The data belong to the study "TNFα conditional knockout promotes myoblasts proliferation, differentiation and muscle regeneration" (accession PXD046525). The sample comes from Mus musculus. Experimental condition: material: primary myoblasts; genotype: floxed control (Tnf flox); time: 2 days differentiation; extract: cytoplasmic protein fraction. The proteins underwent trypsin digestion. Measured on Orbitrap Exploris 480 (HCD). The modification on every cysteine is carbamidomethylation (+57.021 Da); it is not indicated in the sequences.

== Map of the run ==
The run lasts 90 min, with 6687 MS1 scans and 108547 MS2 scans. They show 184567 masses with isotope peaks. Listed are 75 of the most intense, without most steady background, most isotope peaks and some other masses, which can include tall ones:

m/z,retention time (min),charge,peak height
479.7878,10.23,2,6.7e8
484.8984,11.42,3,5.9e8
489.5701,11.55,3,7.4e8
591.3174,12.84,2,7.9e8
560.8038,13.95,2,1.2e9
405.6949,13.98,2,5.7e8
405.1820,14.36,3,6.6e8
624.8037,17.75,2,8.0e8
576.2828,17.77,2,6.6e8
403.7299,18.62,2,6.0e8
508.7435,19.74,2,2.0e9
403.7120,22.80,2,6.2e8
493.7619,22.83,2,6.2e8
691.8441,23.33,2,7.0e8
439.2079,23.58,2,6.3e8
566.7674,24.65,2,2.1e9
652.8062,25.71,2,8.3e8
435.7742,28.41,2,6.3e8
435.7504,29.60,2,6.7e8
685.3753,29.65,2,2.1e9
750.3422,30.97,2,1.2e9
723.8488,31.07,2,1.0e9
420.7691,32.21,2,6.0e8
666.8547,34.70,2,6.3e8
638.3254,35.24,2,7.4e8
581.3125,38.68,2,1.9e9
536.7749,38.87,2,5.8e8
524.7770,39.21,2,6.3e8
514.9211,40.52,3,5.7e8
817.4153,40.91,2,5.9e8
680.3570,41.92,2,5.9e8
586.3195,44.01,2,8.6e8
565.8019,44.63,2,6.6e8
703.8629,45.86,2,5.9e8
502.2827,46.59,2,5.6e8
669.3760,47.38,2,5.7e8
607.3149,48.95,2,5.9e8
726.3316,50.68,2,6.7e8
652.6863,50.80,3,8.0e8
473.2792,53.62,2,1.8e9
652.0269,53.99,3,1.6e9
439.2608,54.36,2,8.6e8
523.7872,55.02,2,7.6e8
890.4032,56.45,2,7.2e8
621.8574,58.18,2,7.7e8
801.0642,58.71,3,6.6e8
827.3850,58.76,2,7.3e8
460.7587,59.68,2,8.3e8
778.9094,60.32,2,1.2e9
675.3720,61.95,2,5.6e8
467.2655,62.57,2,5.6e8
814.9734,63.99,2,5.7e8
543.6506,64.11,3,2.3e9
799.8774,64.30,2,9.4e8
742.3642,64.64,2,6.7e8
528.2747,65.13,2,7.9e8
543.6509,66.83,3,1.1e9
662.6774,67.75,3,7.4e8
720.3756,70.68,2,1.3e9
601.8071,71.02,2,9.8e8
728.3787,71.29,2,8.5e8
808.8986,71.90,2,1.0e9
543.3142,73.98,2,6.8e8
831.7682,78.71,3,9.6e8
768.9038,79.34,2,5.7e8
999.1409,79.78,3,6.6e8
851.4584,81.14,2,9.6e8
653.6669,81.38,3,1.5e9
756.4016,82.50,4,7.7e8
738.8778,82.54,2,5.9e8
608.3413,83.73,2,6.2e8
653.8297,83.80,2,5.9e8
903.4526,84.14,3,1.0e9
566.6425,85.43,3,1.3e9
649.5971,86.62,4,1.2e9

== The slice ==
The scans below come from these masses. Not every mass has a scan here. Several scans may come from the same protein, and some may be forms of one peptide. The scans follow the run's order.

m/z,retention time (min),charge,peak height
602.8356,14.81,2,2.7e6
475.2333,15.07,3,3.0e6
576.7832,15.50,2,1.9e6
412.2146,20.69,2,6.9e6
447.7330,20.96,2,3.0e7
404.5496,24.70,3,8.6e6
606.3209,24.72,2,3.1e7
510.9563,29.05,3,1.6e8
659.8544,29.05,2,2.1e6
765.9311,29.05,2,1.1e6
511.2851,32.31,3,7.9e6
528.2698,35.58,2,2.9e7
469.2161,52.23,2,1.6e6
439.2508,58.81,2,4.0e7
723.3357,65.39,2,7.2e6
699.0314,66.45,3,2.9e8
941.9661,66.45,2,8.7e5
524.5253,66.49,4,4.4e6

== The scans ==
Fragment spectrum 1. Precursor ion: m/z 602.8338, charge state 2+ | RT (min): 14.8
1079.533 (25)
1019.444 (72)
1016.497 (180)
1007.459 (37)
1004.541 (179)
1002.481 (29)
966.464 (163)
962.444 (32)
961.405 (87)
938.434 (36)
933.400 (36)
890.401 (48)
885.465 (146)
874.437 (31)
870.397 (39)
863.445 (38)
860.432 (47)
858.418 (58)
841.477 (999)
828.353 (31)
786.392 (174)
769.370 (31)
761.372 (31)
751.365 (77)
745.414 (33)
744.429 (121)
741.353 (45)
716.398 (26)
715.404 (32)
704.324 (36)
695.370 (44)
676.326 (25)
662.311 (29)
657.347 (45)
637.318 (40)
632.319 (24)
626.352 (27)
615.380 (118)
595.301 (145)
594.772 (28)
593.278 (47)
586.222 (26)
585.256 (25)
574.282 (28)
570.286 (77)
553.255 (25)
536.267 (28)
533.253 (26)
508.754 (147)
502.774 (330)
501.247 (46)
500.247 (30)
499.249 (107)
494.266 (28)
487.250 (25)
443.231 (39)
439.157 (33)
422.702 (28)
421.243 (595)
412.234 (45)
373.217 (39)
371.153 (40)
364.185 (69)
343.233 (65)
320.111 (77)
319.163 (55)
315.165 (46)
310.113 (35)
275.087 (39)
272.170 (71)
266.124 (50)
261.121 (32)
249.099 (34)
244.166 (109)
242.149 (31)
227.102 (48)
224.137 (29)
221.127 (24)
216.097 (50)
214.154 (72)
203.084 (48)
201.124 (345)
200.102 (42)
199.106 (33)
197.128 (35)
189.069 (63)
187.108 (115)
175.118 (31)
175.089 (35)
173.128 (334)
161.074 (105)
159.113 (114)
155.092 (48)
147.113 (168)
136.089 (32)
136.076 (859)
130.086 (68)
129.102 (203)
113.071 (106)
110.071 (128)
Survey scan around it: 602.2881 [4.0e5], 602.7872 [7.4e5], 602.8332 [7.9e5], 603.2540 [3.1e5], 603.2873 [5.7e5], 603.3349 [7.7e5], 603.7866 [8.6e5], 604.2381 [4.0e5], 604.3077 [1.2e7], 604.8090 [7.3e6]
Ranked matches:
1. SLYPEGSKPVK [very strong, 99%]
Annotated peaks: y1-H2O = 129.102, y1-NH3 = 130.086, imm(Y) = 136.076, y1 = 147.113, a2 = 173.128, int PV = 197.128, int PE-CO = 199.106, b2 = 201.124, int PE = 227.102, y3 = 343.233, b3 = 364.185, y8-H2O++ = 412.234, y8++ = 421.243, b4-H2O = 443.231, y9-NH3++ = 494.266, int PEGSK = 499.249, y9++ = 502.774, y6 = 615.380, y7 = 744.429, y8 = 841.477, y9 = 1004.541

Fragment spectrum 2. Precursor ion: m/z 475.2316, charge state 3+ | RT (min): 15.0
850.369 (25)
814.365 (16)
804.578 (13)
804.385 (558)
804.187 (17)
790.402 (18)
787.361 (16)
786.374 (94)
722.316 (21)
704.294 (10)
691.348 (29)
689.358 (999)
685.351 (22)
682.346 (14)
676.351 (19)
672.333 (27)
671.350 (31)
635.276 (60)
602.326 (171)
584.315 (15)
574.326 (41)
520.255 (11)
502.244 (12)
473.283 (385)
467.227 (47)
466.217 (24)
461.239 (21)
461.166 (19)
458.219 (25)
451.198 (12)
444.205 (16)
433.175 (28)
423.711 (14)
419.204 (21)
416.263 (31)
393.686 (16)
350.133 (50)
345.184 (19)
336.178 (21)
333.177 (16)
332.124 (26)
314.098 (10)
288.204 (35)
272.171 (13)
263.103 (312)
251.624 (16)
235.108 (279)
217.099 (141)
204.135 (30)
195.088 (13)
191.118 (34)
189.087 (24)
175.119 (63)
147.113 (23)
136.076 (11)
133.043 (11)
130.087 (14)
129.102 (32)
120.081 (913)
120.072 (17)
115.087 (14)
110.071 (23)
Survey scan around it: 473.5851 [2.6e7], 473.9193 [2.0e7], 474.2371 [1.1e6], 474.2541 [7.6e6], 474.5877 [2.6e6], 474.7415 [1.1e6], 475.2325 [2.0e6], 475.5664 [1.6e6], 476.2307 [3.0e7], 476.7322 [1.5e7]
Ranked matches: unknown
Seems to contain ions of: FDSEGQLR (2+, m/z 476.23): y1 = 175.119, b2 = 263.103, y2 = 288.204, b3 = 350.133, y3 = 416.263, y4 = 473.283, y5 = 602.326, y6 = 689.358, y7 = 804.385

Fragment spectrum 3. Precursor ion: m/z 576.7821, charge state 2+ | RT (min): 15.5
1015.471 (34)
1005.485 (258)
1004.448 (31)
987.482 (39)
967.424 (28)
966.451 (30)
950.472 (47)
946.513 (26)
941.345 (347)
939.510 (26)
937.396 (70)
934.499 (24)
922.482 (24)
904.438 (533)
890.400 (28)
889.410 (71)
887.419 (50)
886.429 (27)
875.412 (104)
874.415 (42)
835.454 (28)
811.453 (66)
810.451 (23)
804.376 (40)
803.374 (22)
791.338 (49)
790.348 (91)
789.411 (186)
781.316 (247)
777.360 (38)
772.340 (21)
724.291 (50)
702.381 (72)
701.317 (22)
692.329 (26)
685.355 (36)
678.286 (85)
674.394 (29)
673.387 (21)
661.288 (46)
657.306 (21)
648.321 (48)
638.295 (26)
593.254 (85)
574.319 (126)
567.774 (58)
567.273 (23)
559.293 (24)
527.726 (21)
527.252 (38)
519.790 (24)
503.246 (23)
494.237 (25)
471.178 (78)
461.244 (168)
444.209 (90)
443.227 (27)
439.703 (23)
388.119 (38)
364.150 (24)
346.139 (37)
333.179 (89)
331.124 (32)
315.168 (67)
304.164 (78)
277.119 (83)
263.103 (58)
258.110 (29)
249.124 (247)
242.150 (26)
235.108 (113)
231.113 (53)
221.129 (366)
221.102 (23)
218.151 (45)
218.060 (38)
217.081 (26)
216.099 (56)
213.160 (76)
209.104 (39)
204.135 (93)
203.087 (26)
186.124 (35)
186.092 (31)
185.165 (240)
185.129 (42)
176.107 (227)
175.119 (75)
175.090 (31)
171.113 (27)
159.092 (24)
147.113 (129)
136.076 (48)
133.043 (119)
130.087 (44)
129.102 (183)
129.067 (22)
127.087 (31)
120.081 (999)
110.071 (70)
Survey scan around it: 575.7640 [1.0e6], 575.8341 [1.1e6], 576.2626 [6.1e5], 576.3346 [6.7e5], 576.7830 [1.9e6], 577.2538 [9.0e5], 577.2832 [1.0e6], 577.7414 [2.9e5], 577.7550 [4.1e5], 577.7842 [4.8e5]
Ranked matches:
1. FTDSQLQEGK [very strong, 99%]
Annotated peaks: imm(F) = 120.081, y1-H2O = 129.102, y1-NH3 = 130.087, y1 = 147.113, y2-H2O = 186.124, y2 = 204.135, int SQ = 216.099, int TD = 217.081, a2 = 221.129, b2-H2O = 231.113, int QL = 242.150, b2 = 249.124, int QE = 258.110, y3-H2O = 315.168, int DSQ = 331.124, y3 = 333.179, b3-H2O = 346.139, b3 = 364.150, y4-H2O = 443.227, y4-NH3 = 444.209, y9-H2O++ = 494.237, y9++ = 503.246, p-H2O++ = 567.774, y5 = 574.319, y6-NH3 = 685.355, b6 = 692.329, y6 = 702.381, y7 = 789.411, y8-H2O = 886.429, y8-NH3 = 887.419, y8 = 904.438, y9-H2O = 987.482, y9 = 1005.485

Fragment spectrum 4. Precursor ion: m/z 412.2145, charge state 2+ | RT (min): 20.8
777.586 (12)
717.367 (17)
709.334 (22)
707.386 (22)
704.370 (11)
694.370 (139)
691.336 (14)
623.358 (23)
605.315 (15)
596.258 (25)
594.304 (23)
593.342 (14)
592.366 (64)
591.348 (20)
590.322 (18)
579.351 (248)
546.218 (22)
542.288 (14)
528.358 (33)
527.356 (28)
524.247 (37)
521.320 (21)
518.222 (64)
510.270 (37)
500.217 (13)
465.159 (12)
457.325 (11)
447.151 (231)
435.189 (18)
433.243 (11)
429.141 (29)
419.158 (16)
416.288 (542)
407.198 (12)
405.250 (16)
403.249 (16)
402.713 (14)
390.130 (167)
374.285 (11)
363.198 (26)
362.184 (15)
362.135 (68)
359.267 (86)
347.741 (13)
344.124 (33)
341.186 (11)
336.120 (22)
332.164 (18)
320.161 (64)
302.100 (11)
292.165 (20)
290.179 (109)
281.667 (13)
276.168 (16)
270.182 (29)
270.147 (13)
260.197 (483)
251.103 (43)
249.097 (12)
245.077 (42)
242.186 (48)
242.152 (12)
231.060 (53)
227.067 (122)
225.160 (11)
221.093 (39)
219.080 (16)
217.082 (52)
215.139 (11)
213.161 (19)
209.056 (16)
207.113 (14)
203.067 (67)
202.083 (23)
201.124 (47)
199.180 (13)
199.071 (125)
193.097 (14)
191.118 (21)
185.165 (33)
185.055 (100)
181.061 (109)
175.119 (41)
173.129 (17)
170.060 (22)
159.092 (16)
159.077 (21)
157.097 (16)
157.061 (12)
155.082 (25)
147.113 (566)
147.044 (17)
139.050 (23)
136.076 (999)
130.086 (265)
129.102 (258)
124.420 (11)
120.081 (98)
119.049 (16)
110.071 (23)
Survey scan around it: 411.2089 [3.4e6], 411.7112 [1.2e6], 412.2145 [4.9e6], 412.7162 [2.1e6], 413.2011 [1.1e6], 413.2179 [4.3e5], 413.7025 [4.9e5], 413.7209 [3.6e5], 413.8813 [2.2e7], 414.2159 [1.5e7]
Ranked matches:
1. EDYGVIK [very strong, 99%]
Annotated peaks: y1-H2O = 129.102, y1-NH3 = 130.086, imm(Y) = 136.076, y1 = 147.113, int GV = 157.097, int VI-CO = 185.165, int YG-CO = 193.097, int VI = 213.161, a2 = 217.082, int YG = 221.093, b2-H2O = 227.067, y2-H2O = 242.186, b2 = 245.077, y2 = 260.197, int GVI = 270.182, y5-NH3++ = 281.667, y5++ = 290.179, int YGV = 320.161, int DYG = 336.120, y3 = 359.267, b3-H2O = 390.130, y4 = 416.288, int YGVI = 433.243, int DYGV = 435.189, b4-H2O = 447.151, b4 = 465.159, b5-H2O = 546.218, y5 = 579.351

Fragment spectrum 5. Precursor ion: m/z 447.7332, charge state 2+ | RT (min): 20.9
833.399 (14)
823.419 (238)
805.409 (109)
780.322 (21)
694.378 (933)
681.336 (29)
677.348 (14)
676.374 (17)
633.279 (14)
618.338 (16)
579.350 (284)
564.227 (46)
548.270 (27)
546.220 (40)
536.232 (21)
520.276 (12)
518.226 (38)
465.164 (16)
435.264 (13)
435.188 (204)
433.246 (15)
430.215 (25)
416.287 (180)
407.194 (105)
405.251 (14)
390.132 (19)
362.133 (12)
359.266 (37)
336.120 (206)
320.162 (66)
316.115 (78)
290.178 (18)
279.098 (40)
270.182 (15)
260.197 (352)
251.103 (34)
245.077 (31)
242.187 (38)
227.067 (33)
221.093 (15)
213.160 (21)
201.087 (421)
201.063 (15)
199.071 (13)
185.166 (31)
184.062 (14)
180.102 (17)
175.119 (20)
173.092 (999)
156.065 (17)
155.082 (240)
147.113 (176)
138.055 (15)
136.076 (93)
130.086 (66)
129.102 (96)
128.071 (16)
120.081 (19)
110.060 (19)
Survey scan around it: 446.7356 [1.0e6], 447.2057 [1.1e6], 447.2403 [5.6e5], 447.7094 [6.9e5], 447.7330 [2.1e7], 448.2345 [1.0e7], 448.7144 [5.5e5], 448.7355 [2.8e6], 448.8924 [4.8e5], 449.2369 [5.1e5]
Against scan 4, the neutral mass is about 71.04 Da heavier. Shared peaks include scan 4's y1, y2, y3, y4, y5 and y5++. Moved by the same mass: that scan's b2 to 316.115 (b3 here).
Ranked matches:
1. AEDYGVIK [very strong, 99%]
Annotated peaks: y1-H2O = 129.102, y1-NH3 = 130.086, imm(Y) = 136.076, y1 = 147.113, a2 = 173.092, int VI-CO = 185.166, b2 = 201.087, int VI = 213.160, int YG = 221.093, int ED-H2O = 227.067, y2-H2O = 242.187, int ED = 245.077, int DY-CO = 251.103, y2 = 260.197, int GVI = 270.182, int DY = 279.098, y5++ = 290.178, b3 = 316.115, int YGV = 320.162, int DYG = 336.120, y3 = 359.266, y4 = 416.287, int YGVI = 433.246, int DYGV = 435.188, int EDYG = 465.164, y5 = 579.350, y6-H2O = 676.374, y6-NH3 = 677.348, y6 = 694.378, y7-H2O = 805.409, y7 = 823.419

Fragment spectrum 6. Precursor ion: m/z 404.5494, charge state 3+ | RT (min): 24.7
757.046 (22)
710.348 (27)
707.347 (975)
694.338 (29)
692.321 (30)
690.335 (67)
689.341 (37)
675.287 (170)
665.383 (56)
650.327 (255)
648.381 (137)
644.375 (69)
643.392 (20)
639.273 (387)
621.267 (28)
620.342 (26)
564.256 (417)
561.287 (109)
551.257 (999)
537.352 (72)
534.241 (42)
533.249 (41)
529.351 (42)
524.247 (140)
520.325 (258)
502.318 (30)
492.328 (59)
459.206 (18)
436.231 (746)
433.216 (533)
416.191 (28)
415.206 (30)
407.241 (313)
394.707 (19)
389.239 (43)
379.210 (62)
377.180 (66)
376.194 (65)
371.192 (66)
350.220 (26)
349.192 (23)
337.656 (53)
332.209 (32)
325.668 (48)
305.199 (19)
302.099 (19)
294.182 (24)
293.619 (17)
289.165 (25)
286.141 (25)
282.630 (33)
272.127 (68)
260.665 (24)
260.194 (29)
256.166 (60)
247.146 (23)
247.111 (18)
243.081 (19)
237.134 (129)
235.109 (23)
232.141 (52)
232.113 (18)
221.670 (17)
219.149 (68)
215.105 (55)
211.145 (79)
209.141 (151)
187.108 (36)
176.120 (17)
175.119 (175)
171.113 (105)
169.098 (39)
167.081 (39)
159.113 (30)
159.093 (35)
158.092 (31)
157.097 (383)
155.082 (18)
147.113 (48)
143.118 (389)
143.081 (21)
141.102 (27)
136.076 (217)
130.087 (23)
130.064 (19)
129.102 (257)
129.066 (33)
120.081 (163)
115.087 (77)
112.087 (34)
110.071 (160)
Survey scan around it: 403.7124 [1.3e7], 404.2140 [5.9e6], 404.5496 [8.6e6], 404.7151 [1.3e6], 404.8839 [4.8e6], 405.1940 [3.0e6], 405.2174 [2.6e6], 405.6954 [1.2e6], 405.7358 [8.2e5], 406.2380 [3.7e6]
Ranked matches:
1. HVIGLQMGSNR [very strong, 99%]
Annotated peaks: imm(H) = 110.071, imm(R-NH3) = 112.087, y1-NH3 = 158.092, y1 = 175.119, y1 M+1 = 176.120, a2 = 209.141, b2 = 237.134, b5++ = 260.665, y5++ = 282.630, y2 = 289.165, b3-H2O = 332.209, y6-H2O++ = 337.656, b3 = 350.220, y3 = 376.194, b4 = 407.241, y4-H2O = 415.206, y4-NH3 = 416.191, y4 = 433.216, a5 = 492.328, b5-H2O = 502.318, b5 = 520.325, y5 = 564.256, b6 = 648.381, y6-NH3 = 675.287, y6 = 692.321
Likely co-fragmented peptide: GLDFSDR (2+, m/z 405.19): b2 = 171.113, b3 = 286.141, y3 = 377.180, y4 = 524.247, y5 = 639.273

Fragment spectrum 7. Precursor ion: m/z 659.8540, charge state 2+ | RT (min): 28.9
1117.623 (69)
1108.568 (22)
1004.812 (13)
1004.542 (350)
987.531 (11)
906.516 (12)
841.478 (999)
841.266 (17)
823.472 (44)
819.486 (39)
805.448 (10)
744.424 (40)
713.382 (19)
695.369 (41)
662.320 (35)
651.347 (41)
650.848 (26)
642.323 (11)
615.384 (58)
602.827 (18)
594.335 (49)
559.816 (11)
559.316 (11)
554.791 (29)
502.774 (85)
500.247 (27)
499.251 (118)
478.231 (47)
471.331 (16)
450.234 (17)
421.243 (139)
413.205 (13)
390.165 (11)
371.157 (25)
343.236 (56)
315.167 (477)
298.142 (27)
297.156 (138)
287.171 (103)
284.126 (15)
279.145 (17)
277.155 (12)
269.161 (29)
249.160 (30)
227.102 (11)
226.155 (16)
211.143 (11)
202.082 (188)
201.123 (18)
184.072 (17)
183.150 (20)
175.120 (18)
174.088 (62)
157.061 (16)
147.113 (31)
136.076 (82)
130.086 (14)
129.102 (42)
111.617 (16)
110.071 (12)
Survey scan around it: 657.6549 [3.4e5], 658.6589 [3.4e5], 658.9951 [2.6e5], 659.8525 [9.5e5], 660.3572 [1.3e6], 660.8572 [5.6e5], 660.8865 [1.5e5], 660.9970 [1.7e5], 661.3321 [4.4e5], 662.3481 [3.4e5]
Compared with scan 1, the neutral mass is about 114.04 Da heavier. Shared peaks include scan 1's y1, y3, y6, y7, y8, y8++, y9 and y9++. Shifted by that mass: scan 1's b2 to 315.167 (b3 here), b3 to 478.231 (b4 here).
Ranked matches:
1. NSLYPEGSKPVK [very strong, 99%]
Annotated peaks: y1-H2O = 129.102, y1-NH3 = 130.086, imm(Y) = 136.076, y1 = 147.113, a2 = 174.088, b2-H2O = 184.072, int SL = 201.123, b2 = 202.082, int KP = 226.155, int PE = 227.102, int LY-CO = 249.160, int LY = 277.155, int PEG = 284.126, a3 = 287.171, b3-H2O = 297.156, b3-NH3 = 298.142, b3 = 315.167, y3 = 343.236, int PEGS = 371.157, int YPE = 390.165, y8++ = 421.243, a4 = 450.234, y4 = 471.331, b4 = 478.231, int PEGSK = 499.251, y9++ = 502.774, y10++ = 559.316, y10++ M+1 = 559.816, y11++ = 602.827, y6 = 615.384, p-H2O++ = 650.848, p-NH3++ = 651.347, y7 = 744.424, y8-H2O = 823.472, y8 = 841.478, y9 = 1004.542, y10 = 1117.623

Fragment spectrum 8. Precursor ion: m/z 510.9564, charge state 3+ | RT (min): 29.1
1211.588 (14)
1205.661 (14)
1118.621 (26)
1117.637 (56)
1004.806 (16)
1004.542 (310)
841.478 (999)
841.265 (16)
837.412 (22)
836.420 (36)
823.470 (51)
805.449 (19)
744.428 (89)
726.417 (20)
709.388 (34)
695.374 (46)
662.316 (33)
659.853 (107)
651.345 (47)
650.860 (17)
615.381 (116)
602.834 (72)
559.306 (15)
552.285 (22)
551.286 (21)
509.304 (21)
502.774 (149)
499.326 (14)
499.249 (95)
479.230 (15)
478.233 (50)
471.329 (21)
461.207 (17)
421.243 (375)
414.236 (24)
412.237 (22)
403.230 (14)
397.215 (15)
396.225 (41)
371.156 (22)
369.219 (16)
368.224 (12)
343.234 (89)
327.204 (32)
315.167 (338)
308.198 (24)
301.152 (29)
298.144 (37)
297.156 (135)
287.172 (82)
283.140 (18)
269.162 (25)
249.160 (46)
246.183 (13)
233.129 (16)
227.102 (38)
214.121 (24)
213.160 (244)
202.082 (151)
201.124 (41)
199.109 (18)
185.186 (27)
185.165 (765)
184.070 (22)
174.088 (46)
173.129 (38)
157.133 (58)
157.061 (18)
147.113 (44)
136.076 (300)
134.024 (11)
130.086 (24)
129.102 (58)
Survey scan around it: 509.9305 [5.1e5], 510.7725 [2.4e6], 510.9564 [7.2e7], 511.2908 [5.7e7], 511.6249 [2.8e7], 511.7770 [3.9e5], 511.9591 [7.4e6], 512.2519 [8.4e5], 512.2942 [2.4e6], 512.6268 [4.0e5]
Compared with scan 7, this peptide measures about 212.15 Da heavier. The two peak together, so the shorter may have broken off the longer in the ion source. Recurring here: scan 7's y6, y7, y8, y8++, y9, y9++, y10 and y11++. Moved by the same mass: that scan's b2 to 414.236 (b4 here).
Ranked matches:
1. LVNSLYPEGSKPVK [very strong, 99%]
Annotated peaks: y1-H2O = 129.102, y1-NH3 = 130.086, imm(Y) = 136.076, y1 = 147.113, int SL-CO = 173.129, int NS-CO = 174.088, int NS-H2O = 184.070, a2 = 185.165, int PE-CO = 199.109, int SL = 201.124, int NS = 202.082, b2 = 213.160, int VN = 214.121, int PE = 227.102, y2 = 246.183, int VNS-H2O = 283.140, int NSL-H2O = 297.156, int VNS = 301.152, y6++ = 308.198, int NSL = 315.167, b3 = 327.204, y3 = 343.234, int PEGS = 371.156, b4-H2O = 396.225, y8-H2O++ = 412.237, b4 = 414.236, y8++ = 421.243, y4 = 471.329, int NSLY = 478.233, int PEGSK = 499.249, y9++ = 502.774, b5-H2O = 509.304, y11++ = 602.834, y6 = 615.381, y12-NH3++ = 651.345, y12++ = 659.853, y13++ = 709.388, y7-H2O = 726.417, y7 = 744.428, y8-H2O = 823.470, y8 = 841.478, y9 = 1004.542, y10 = 1117.637

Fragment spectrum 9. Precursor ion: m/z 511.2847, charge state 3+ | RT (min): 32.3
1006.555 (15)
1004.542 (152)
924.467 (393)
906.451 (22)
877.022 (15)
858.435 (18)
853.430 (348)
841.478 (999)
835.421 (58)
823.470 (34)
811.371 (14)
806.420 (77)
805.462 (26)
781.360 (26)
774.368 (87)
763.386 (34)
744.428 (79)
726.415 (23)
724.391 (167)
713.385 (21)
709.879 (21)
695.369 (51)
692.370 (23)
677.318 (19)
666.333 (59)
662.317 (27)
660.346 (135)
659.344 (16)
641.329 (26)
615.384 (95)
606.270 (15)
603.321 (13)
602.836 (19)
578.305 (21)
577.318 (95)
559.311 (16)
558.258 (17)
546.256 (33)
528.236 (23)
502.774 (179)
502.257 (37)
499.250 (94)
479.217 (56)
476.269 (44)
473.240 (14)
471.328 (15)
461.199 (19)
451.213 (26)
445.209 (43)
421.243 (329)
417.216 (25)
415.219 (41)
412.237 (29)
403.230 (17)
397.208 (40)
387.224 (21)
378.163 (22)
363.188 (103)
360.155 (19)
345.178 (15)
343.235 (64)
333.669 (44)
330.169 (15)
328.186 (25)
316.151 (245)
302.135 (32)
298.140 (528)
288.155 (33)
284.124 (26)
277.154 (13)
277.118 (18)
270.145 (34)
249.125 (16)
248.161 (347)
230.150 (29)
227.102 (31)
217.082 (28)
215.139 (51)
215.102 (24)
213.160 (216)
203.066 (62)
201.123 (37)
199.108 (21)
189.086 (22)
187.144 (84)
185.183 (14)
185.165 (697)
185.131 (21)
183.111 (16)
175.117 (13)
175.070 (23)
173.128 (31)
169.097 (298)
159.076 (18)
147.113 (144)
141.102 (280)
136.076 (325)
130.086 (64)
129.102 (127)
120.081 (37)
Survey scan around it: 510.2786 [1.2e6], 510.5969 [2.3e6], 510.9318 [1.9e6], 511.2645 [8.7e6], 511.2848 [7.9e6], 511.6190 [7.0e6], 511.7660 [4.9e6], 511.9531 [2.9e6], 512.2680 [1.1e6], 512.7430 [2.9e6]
Against scan 8, this peptide measures about 0.98 Da heavier. Recurring here: that scan's y4, y6, y7, y8, y8++, y9, y9++ and y11++. Shifted by that mass, divided by the ion's charge: that scan's b3 to 328.186, b4 to 415.219, y12++ to 660.346, y13++ to 709.879.
Ranked matches:
1. LVN(+0.98)SLYPEGSKPVK [very strong, 99%]
Annotated peaks: y1-H2O = 129.102, y1-NH3 = 130.086, imm(Y) = 136.076, y1 = 147.113, int SL-CO = 173.128, int N(+0.98)S-CO = 175.070, int SL-H2O = 183.111, a2 = 185.165, int PE-CO = 199.108, int SL = 201.123, int N(+0.98)S = 203.066, b2 = 213.160, int VN(+0.98) = 215.102, int PE = 227.102, int LY = 277.154, int PEG = 284.124, int N(+0.98)SL-H2O = 298.140, int VN(+0.98)S = 302.135, int N(+0.98)SL = 316.151, b3 = 328.186, y3 = 343.235, a4 = 387.224, b4-H2O = 397.208, y8-H2O++ = 412.237, b4 = 415.219, y8++ = 421.243, y4 = 471.328, int N(+0.98)SLY = 479.217, int PEGSK = 499.250, y9++ = 502.774, y10++ = 559.311, y11++ = 602.836, y6 = 615.384, y12++ = 660.346, y13++ = 709.879, y7-H2O = 726.415, y7 = 744.428, y8-H2O = 823.470, y8 = 841.478, y9 = 1004.542

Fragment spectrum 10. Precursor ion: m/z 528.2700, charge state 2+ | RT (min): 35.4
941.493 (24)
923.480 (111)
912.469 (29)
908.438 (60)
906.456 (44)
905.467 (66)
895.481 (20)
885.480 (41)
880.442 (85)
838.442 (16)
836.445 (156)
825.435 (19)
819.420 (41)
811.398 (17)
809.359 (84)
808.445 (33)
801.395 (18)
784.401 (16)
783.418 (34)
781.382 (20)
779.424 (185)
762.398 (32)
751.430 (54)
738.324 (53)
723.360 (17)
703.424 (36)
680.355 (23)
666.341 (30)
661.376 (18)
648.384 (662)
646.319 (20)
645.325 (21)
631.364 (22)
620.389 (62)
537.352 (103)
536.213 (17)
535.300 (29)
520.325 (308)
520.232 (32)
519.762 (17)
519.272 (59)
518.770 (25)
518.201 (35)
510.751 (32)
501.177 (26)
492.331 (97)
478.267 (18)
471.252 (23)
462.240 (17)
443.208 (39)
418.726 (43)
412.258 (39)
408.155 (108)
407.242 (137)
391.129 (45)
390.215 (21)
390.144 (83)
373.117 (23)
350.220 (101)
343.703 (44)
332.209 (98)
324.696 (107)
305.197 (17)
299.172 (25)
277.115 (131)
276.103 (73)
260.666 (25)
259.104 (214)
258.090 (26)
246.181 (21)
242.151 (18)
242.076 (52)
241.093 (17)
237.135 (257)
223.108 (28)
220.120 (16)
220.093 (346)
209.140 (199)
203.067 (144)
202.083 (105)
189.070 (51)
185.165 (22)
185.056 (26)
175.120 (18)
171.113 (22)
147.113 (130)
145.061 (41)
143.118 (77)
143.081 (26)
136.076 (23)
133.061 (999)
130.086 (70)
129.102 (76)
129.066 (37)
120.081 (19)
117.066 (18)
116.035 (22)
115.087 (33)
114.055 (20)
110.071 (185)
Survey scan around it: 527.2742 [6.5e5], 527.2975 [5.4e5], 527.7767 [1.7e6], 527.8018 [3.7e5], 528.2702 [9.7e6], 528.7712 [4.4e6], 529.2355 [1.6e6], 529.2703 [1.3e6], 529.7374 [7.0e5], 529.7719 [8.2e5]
Compared with scan 6, this peptide measures about 156.10 Da lighter. Shared peaks include scan 6's b2, b3, b4, b5, b5++ and b6. Moved by the same mass: scan 6's y2 to 133.061 (y1 here), y3 to 220.093 (y2 here), y4 to 277.115 (y3 here), y5 to 408.155 (y4 here), y6 to 536.213 (y5 here).
Ranked matches:
1. HVIGLQMGSN [very strong, 99%]
Annotated peaks: imm(H) = 110.071, y1-NH3 = 116.035, int GS-CO = 117.066, y1 = 133.061, int IG-CO = 143.118, int GS = 145.061, int IG = 171.113, int MG = 189.070, y2-H2O = 202.083, y2-NH3 = 203.067, a2 = 209.140, y2 = 220.093, b2 = 237.135, int LQ = 242.151, int MGS-H2O = 258.090, y3-H2O = 259.104, b5++ = 260.666, int MGS = 276.103, y3 = 277.115, int GLQ = 299.172, b6++ = 324.696, b3-H2O = 332.209, b3 = 350.220, y4-H2O = 390.144, b7++ = 390.215, y4-NH3 = 391.129, b4 = 407.242, y4 = 408.155, int IGLQ = 412.258, b8++ = 418.726, b9++ = 462.240, a5 = 492.331, y5-H2O = 518.201, b5 = 520.325, y5 = 536.213, a6 = 620.389, b6 = 648.384, a7 = 751.430, b7-NH3 = 762.398, b7 = 779.424, y8-H2O = 801.395, b8-NH3 = 819.420, b8 = 836.445, a9 = 895.481, b9-H2O = 905.467, b9-NH3 = 906.456, b9 = 923.480

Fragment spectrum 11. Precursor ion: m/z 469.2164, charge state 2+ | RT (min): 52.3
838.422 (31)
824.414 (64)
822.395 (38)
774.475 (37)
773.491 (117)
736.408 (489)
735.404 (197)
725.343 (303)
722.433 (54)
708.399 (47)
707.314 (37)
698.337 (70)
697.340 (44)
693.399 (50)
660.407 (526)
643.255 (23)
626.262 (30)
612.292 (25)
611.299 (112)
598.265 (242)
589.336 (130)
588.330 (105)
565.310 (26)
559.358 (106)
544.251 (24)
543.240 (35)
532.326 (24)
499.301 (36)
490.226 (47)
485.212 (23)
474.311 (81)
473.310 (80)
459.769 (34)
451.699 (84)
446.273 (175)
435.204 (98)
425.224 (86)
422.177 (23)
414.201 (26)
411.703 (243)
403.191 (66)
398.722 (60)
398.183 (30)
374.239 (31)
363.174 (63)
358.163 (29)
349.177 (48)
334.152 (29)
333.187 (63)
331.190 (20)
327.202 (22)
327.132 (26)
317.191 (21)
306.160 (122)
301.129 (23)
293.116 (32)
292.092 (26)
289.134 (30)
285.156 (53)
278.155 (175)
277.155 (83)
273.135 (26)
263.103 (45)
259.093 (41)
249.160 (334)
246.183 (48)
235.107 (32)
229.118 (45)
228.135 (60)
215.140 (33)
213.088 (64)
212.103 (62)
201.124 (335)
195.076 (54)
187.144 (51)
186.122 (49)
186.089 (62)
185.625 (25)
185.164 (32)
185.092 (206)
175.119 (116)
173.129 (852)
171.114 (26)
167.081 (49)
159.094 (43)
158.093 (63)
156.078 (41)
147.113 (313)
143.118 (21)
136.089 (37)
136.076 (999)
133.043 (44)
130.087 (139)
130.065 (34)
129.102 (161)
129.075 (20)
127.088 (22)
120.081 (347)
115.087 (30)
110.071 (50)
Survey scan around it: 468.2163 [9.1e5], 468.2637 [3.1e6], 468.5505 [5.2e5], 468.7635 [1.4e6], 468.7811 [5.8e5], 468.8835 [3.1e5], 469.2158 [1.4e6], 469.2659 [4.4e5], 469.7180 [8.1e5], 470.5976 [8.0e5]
Ranked matches:
1. DPNWFMK [very strong, 99%]
Annotated peaks: imm(F) = 120.081, y1-H2O = 129.102, y1-NH3 = 130.087, y1 = 147.113, imm(W) = 159.094, a2 = 185.092, b2-H2O = 195.076, b2 = 213.088, y2 = 278.155, y4++ = 306.160, b3 = 327.132, y5++ = 363.174, int PNW = 398.183, y6-NH3++ = 403.191, y6++ = 411.703, y3 = 425.224, y4 = 611.299, b5-NH3 = 643.255, y5 = 725.343, y6 = 822.395

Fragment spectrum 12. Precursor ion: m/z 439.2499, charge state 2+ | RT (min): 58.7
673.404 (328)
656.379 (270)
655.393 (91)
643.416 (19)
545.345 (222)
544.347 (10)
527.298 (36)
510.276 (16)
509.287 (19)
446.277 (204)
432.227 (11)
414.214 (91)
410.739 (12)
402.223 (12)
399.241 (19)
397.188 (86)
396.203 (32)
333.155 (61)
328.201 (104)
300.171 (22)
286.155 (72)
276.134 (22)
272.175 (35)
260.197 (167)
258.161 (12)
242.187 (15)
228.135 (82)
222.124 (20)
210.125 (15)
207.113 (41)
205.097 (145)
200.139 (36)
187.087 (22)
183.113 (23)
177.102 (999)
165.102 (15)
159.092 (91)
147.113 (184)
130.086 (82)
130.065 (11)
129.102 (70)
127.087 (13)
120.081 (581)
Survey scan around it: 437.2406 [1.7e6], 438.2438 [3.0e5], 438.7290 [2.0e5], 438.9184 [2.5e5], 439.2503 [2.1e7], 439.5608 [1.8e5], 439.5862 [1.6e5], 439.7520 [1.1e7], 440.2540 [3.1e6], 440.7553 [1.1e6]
Ranked matches:
1. GFQVWLK [very strong, 99%]
Annotated peaks: imm(F) = 120.081, y1-H2O = 129.102, y1-NH3 = 130.086, y1 = 147.113, imm(W) = 159.092, a2 = 177.102, b2-H2O = 187.087, int QV-CO = 200.139, b2 = 205.097, int QV = 228.135, y2-H2O = 242.187, int VW-CO = 258.161, y2 = 260.197, int WL-CO = 272.175, int FQ = 276.134, int VW = 286.155, int WL = 300.171, b3 = 333.155, int VWL = 399.241, y6-NH3++ = 402.223, y6++ = 410.739, b4-H2O = 414.214, b4 = 432.227, y3 = 446.277, int QVWL = 527.298, y4 = 545.345, y5-NH3 = 656.379, y5 = 673.404

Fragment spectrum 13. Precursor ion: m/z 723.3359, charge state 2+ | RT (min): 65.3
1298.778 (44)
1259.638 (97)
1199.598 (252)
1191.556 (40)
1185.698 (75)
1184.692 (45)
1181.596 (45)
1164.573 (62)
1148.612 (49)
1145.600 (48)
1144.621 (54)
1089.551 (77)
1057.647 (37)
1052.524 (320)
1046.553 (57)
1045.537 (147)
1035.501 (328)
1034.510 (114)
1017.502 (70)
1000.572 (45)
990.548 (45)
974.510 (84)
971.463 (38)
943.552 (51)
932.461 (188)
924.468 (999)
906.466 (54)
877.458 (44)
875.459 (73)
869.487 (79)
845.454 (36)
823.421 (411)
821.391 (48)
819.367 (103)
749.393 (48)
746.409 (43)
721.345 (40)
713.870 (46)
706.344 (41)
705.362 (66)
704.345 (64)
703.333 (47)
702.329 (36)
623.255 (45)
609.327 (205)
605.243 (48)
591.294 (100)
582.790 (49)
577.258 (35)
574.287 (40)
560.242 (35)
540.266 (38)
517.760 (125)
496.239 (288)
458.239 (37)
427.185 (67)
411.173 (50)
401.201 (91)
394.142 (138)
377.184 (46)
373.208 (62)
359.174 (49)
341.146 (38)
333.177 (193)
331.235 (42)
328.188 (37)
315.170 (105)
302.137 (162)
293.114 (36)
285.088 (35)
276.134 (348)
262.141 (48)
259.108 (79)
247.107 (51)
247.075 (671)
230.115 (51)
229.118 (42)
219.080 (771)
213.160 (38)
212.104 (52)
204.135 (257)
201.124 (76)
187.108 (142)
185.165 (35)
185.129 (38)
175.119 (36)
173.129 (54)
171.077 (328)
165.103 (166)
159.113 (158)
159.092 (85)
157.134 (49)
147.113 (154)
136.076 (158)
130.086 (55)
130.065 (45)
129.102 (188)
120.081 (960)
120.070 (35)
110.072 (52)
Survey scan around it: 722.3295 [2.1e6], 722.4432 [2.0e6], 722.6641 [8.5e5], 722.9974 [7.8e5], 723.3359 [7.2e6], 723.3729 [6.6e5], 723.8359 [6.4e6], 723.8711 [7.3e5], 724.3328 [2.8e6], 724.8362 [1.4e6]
Ranked matches:
1. DMFQTVDLYEGK [very strong, 99%]
Annotated peaks: imm(F) = 120.081, y1-H2O = 129.102, y1-NH3 = 130.086, imm(Y) = 136.076, y1 = 147.113, int TV-CO = 173.129, y2-NH3 = 187.108, int TV = 201.124, y2 = 204.135, int QT-H2O = 212.104, a2 = 219.080, int DL = 229.118, int QT = 230.115, b2 = 247.075, int FQ = 276.134, int YE = 293.114, y3-H2O = 315.170, int VDL = 328.188, y3 = 333.177, int FQT-H2O = 359.174, int FQT = 377.184, b3 = 394.142, y4 = 496.239, y9-H2O++ = 517.760, y10-H2O++ = 591.294, b5-H2O = 605.243, y5 = 609.327, b5 = 623.255, y6-H2O = 706.344, y7 = 823.421, y8-H2O = 906.466, y8 = 924.468, y9-H2O = 1034.510, y9-NH3 = 1035.501, y9 = 1052.524, y10-H2O = 1181.596, y10 = 1199.598

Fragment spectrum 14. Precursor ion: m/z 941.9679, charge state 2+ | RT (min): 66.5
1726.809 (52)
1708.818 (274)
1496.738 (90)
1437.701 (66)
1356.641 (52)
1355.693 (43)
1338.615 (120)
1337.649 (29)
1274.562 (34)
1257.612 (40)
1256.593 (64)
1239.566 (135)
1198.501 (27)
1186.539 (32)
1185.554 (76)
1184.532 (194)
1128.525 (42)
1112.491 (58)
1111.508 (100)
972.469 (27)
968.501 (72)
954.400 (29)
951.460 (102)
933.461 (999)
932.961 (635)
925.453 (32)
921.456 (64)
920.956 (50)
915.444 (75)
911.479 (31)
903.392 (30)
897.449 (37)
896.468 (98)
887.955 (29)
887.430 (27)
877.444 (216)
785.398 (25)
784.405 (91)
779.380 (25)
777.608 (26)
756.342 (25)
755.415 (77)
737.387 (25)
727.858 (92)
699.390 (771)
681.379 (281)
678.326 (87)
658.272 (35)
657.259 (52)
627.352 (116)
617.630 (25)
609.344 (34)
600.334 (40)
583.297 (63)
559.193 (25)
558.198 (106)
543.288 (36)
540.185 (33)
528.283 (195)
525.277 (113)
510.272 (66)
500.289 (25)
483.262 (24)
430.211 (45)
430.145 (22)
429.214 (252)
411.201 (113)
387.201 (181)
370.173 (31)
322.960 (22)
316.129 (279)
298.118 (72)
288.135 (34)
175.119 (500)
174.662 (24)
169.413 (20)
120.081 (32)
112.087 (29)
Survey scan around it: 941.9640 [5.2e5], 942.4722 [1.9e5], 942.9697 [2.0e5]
Ranked matches:
1. EWIVVQCGPDVGRPDR [very strong, 99%]
Annotated peaks: imm(R-NH3) = 112.087, y1 = 175.119, a2 = 288.135, b2-H2O = 298.118, b2 = 316.129, y3-NH3 = 370.173, y3 = 387.201, b3-H2O = 411.201, b3 = 429.214, a4 = 500.289, b4-H2O = 510.272, int PDVGR = 525.277, b4 = 528.283, y5-NH3 = 583.297, b5-H2O = 609.344, b5 = 627.352, y12++ = 678.326, y6-H2O = 681.379, y6 = 699.390, y13++ = 727.858, b6-H2O = 737.387, b6 = 755.415, y14++ = 784.405, y15++ = 877.444, y8 = 911.479, b7 = 915.444, p-H2O++ = 932.961, p-NH3++ = 933.461, y9-NH3 = 951.460, y9 = 968.501, b8 = 972.469, y10-NH3 = 1111.508, y10 = 1128.525, b10 = 1184.532, y11-NH3 = 1239.566, y11 = 1256.593, y12-H2O = 1337.649, y12-NH3 = 1338.615, y13-NH3 = 1437.701, b13 = 1496.738, b15 = 1708.818

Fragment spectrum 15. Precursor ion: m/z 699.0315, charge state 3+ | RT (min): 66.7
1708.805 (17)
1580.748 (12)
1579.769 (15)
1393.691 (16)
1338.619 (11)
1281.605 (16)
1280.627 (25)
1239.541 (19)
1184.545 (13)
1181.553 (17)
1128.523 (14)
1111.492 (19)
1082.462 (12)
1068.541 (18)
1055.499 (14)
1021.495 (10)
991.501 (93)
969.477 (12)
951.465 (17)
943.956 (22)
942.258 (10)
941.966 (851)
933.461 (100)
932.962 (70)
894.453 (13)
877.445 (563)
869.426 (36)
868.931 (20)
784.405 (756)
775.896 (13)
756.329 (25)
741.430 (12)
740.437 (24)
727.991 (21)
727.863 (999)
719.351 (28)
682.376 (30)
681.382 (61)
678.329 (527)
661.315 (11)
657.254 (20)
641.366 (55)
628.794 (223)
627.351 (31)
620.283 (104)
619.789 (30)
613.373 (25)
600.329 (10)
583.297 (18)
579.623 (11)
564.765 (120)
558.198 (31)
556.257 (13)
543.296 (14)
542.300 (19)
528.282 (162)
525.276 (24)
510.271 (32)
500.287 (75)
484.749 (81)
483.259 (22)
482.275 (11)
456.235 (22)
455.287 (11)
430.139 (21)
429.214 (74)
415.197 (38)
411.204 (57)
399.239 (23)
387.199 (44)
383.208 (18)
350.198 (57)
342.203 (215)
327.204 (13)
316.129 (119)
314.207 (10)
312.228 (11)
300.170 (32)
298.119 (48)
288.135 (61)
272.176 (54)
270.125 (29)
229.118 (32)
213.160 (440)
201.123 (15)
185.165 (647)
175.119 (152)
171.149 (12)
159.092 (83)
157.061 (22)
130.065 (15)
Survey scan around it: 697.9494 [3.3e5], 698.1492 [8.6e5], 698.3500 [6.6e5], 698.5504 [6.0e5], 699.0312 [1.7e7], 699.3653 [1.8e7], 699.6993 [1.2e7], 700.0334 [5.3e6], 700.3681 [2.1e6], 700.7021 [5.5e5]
Compared with scan 14, this peptide measures about 212.15 Da heavier. The two peak together, so the shorter may have broken off the longer in the ion source. The peaks in common include that scan's y1, y3, y10, y12++, y13++, y14++ and y15++. Shifted by that mass: scan 14's b2 to 528.282 (b4 here), b3 to 641.366 (b5 here), b4 to 740.437 (b6 here).
Ranked matches:
1. LVEWIVVQCGPDVGRPDR [very strong, 99%]
Annotated peaks: imm(W) = 159.092, y1 = 175.119, a2 = 185.165, int VE-CO = 201.123, b2 = 213.160, int VE = 229.118, int WI-CO = 272.176, int EW-CO = 288.135, int EW-H2O = 298.119, int WI = 300.170, int IVV = 312.228, a3 = 314.207, int EW = 316.129, int VVQ = 327.204, b3 = 342.203, y6++ = 350.198, y3 = 387.199, int WIV = 399.239, int EWI-H2O = 411.204, int VEW = 415.197, int EWI = 429.214, int CGPD = 430.139, y8++ = 456.235, y9++ = 484.749, a4 = 500.287, b4-H2O = 510.271, int PDVGR = 525.276, b4 = 528.282, y4 = 543.296, y10-NH3++ = 556.257, y10++ = 564.765, y5-NH3 = 583.297, a5 = 613.373, y11-H2O++ = 619.789, y11-NH3++ = 620.283, y11++ = 628.794, b5 = 641.366, y12++ = 678.329, y6-H2O = 681.382, y13-NH3++ = 719.351, y13++ = 727.863, b6 = 740.437, y14-NH3++ = 775.896, y14++ = 784.405, y15-NH3++ = 868.931, y15-NH3++ M+1 = 869.426, y15++ = 877.445, y16-H2O++ = 932.962, y16-NH3++ = 933.461, y16++ = 941.966, y9-NH3 = 951.465, y17++ = 991.501, y10-NH3 = 1111.492, y10 = 1128.523, y12-NH3 = 1338.619

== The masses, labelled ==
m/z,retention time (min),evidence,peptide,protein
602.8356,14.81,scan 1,SLYPEGSKPVK,Tagln
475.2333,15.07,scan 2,not assigned,-
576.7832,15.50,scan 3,FTDSQLQEGK,Tagln
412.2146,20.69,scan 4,EDYGVIK,Tagln
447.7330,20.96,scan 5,AEDYGVIK,Tagln
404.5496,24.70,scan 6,HVIGLQMGSNR,Tagln
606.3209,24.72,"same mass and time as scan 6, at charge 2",HVIGLQMGSNR,Tagln
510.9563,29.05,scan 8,LVNSLYPEGSKPVK,Tagln
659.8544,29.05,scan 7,NSLYPEGSKPVK,Tagln
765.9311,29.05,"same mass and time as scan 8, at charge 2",LVNSLYPEGSKPVK,Tagln
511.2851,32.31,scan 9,LVN(+0.98)SLYPEGSKPVK,Tagln
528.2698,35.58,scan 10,HVIGLQMGSN,Tagln
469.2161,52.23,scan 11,DPNWFMK,Tagln
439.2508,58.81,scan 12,GFQVWLK,Tagln
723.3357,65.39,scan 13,DMFQTVDLYEGK,Tagln
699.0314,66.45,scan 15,LVEWIVVQCGPDVGRPDR,Tagln
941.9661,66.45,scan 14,EWIVVQCGPDVGRPDR,Tagln
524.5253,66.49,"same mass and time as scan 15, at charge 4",LVEWIVVQCGPDVGRPDR,Tagln

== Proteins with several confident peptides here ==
- Scans 1, 3, 4, 5, 6, 7, 8, 9, 10, 11, 12, 13, 14 and 15: 13 peptides of Transgelin (Tagln, P37804). These scans cover residues 30-47, 51-57, 65-78, 101-108, 110-121, 148-154 and 163-183 of its 201 residues.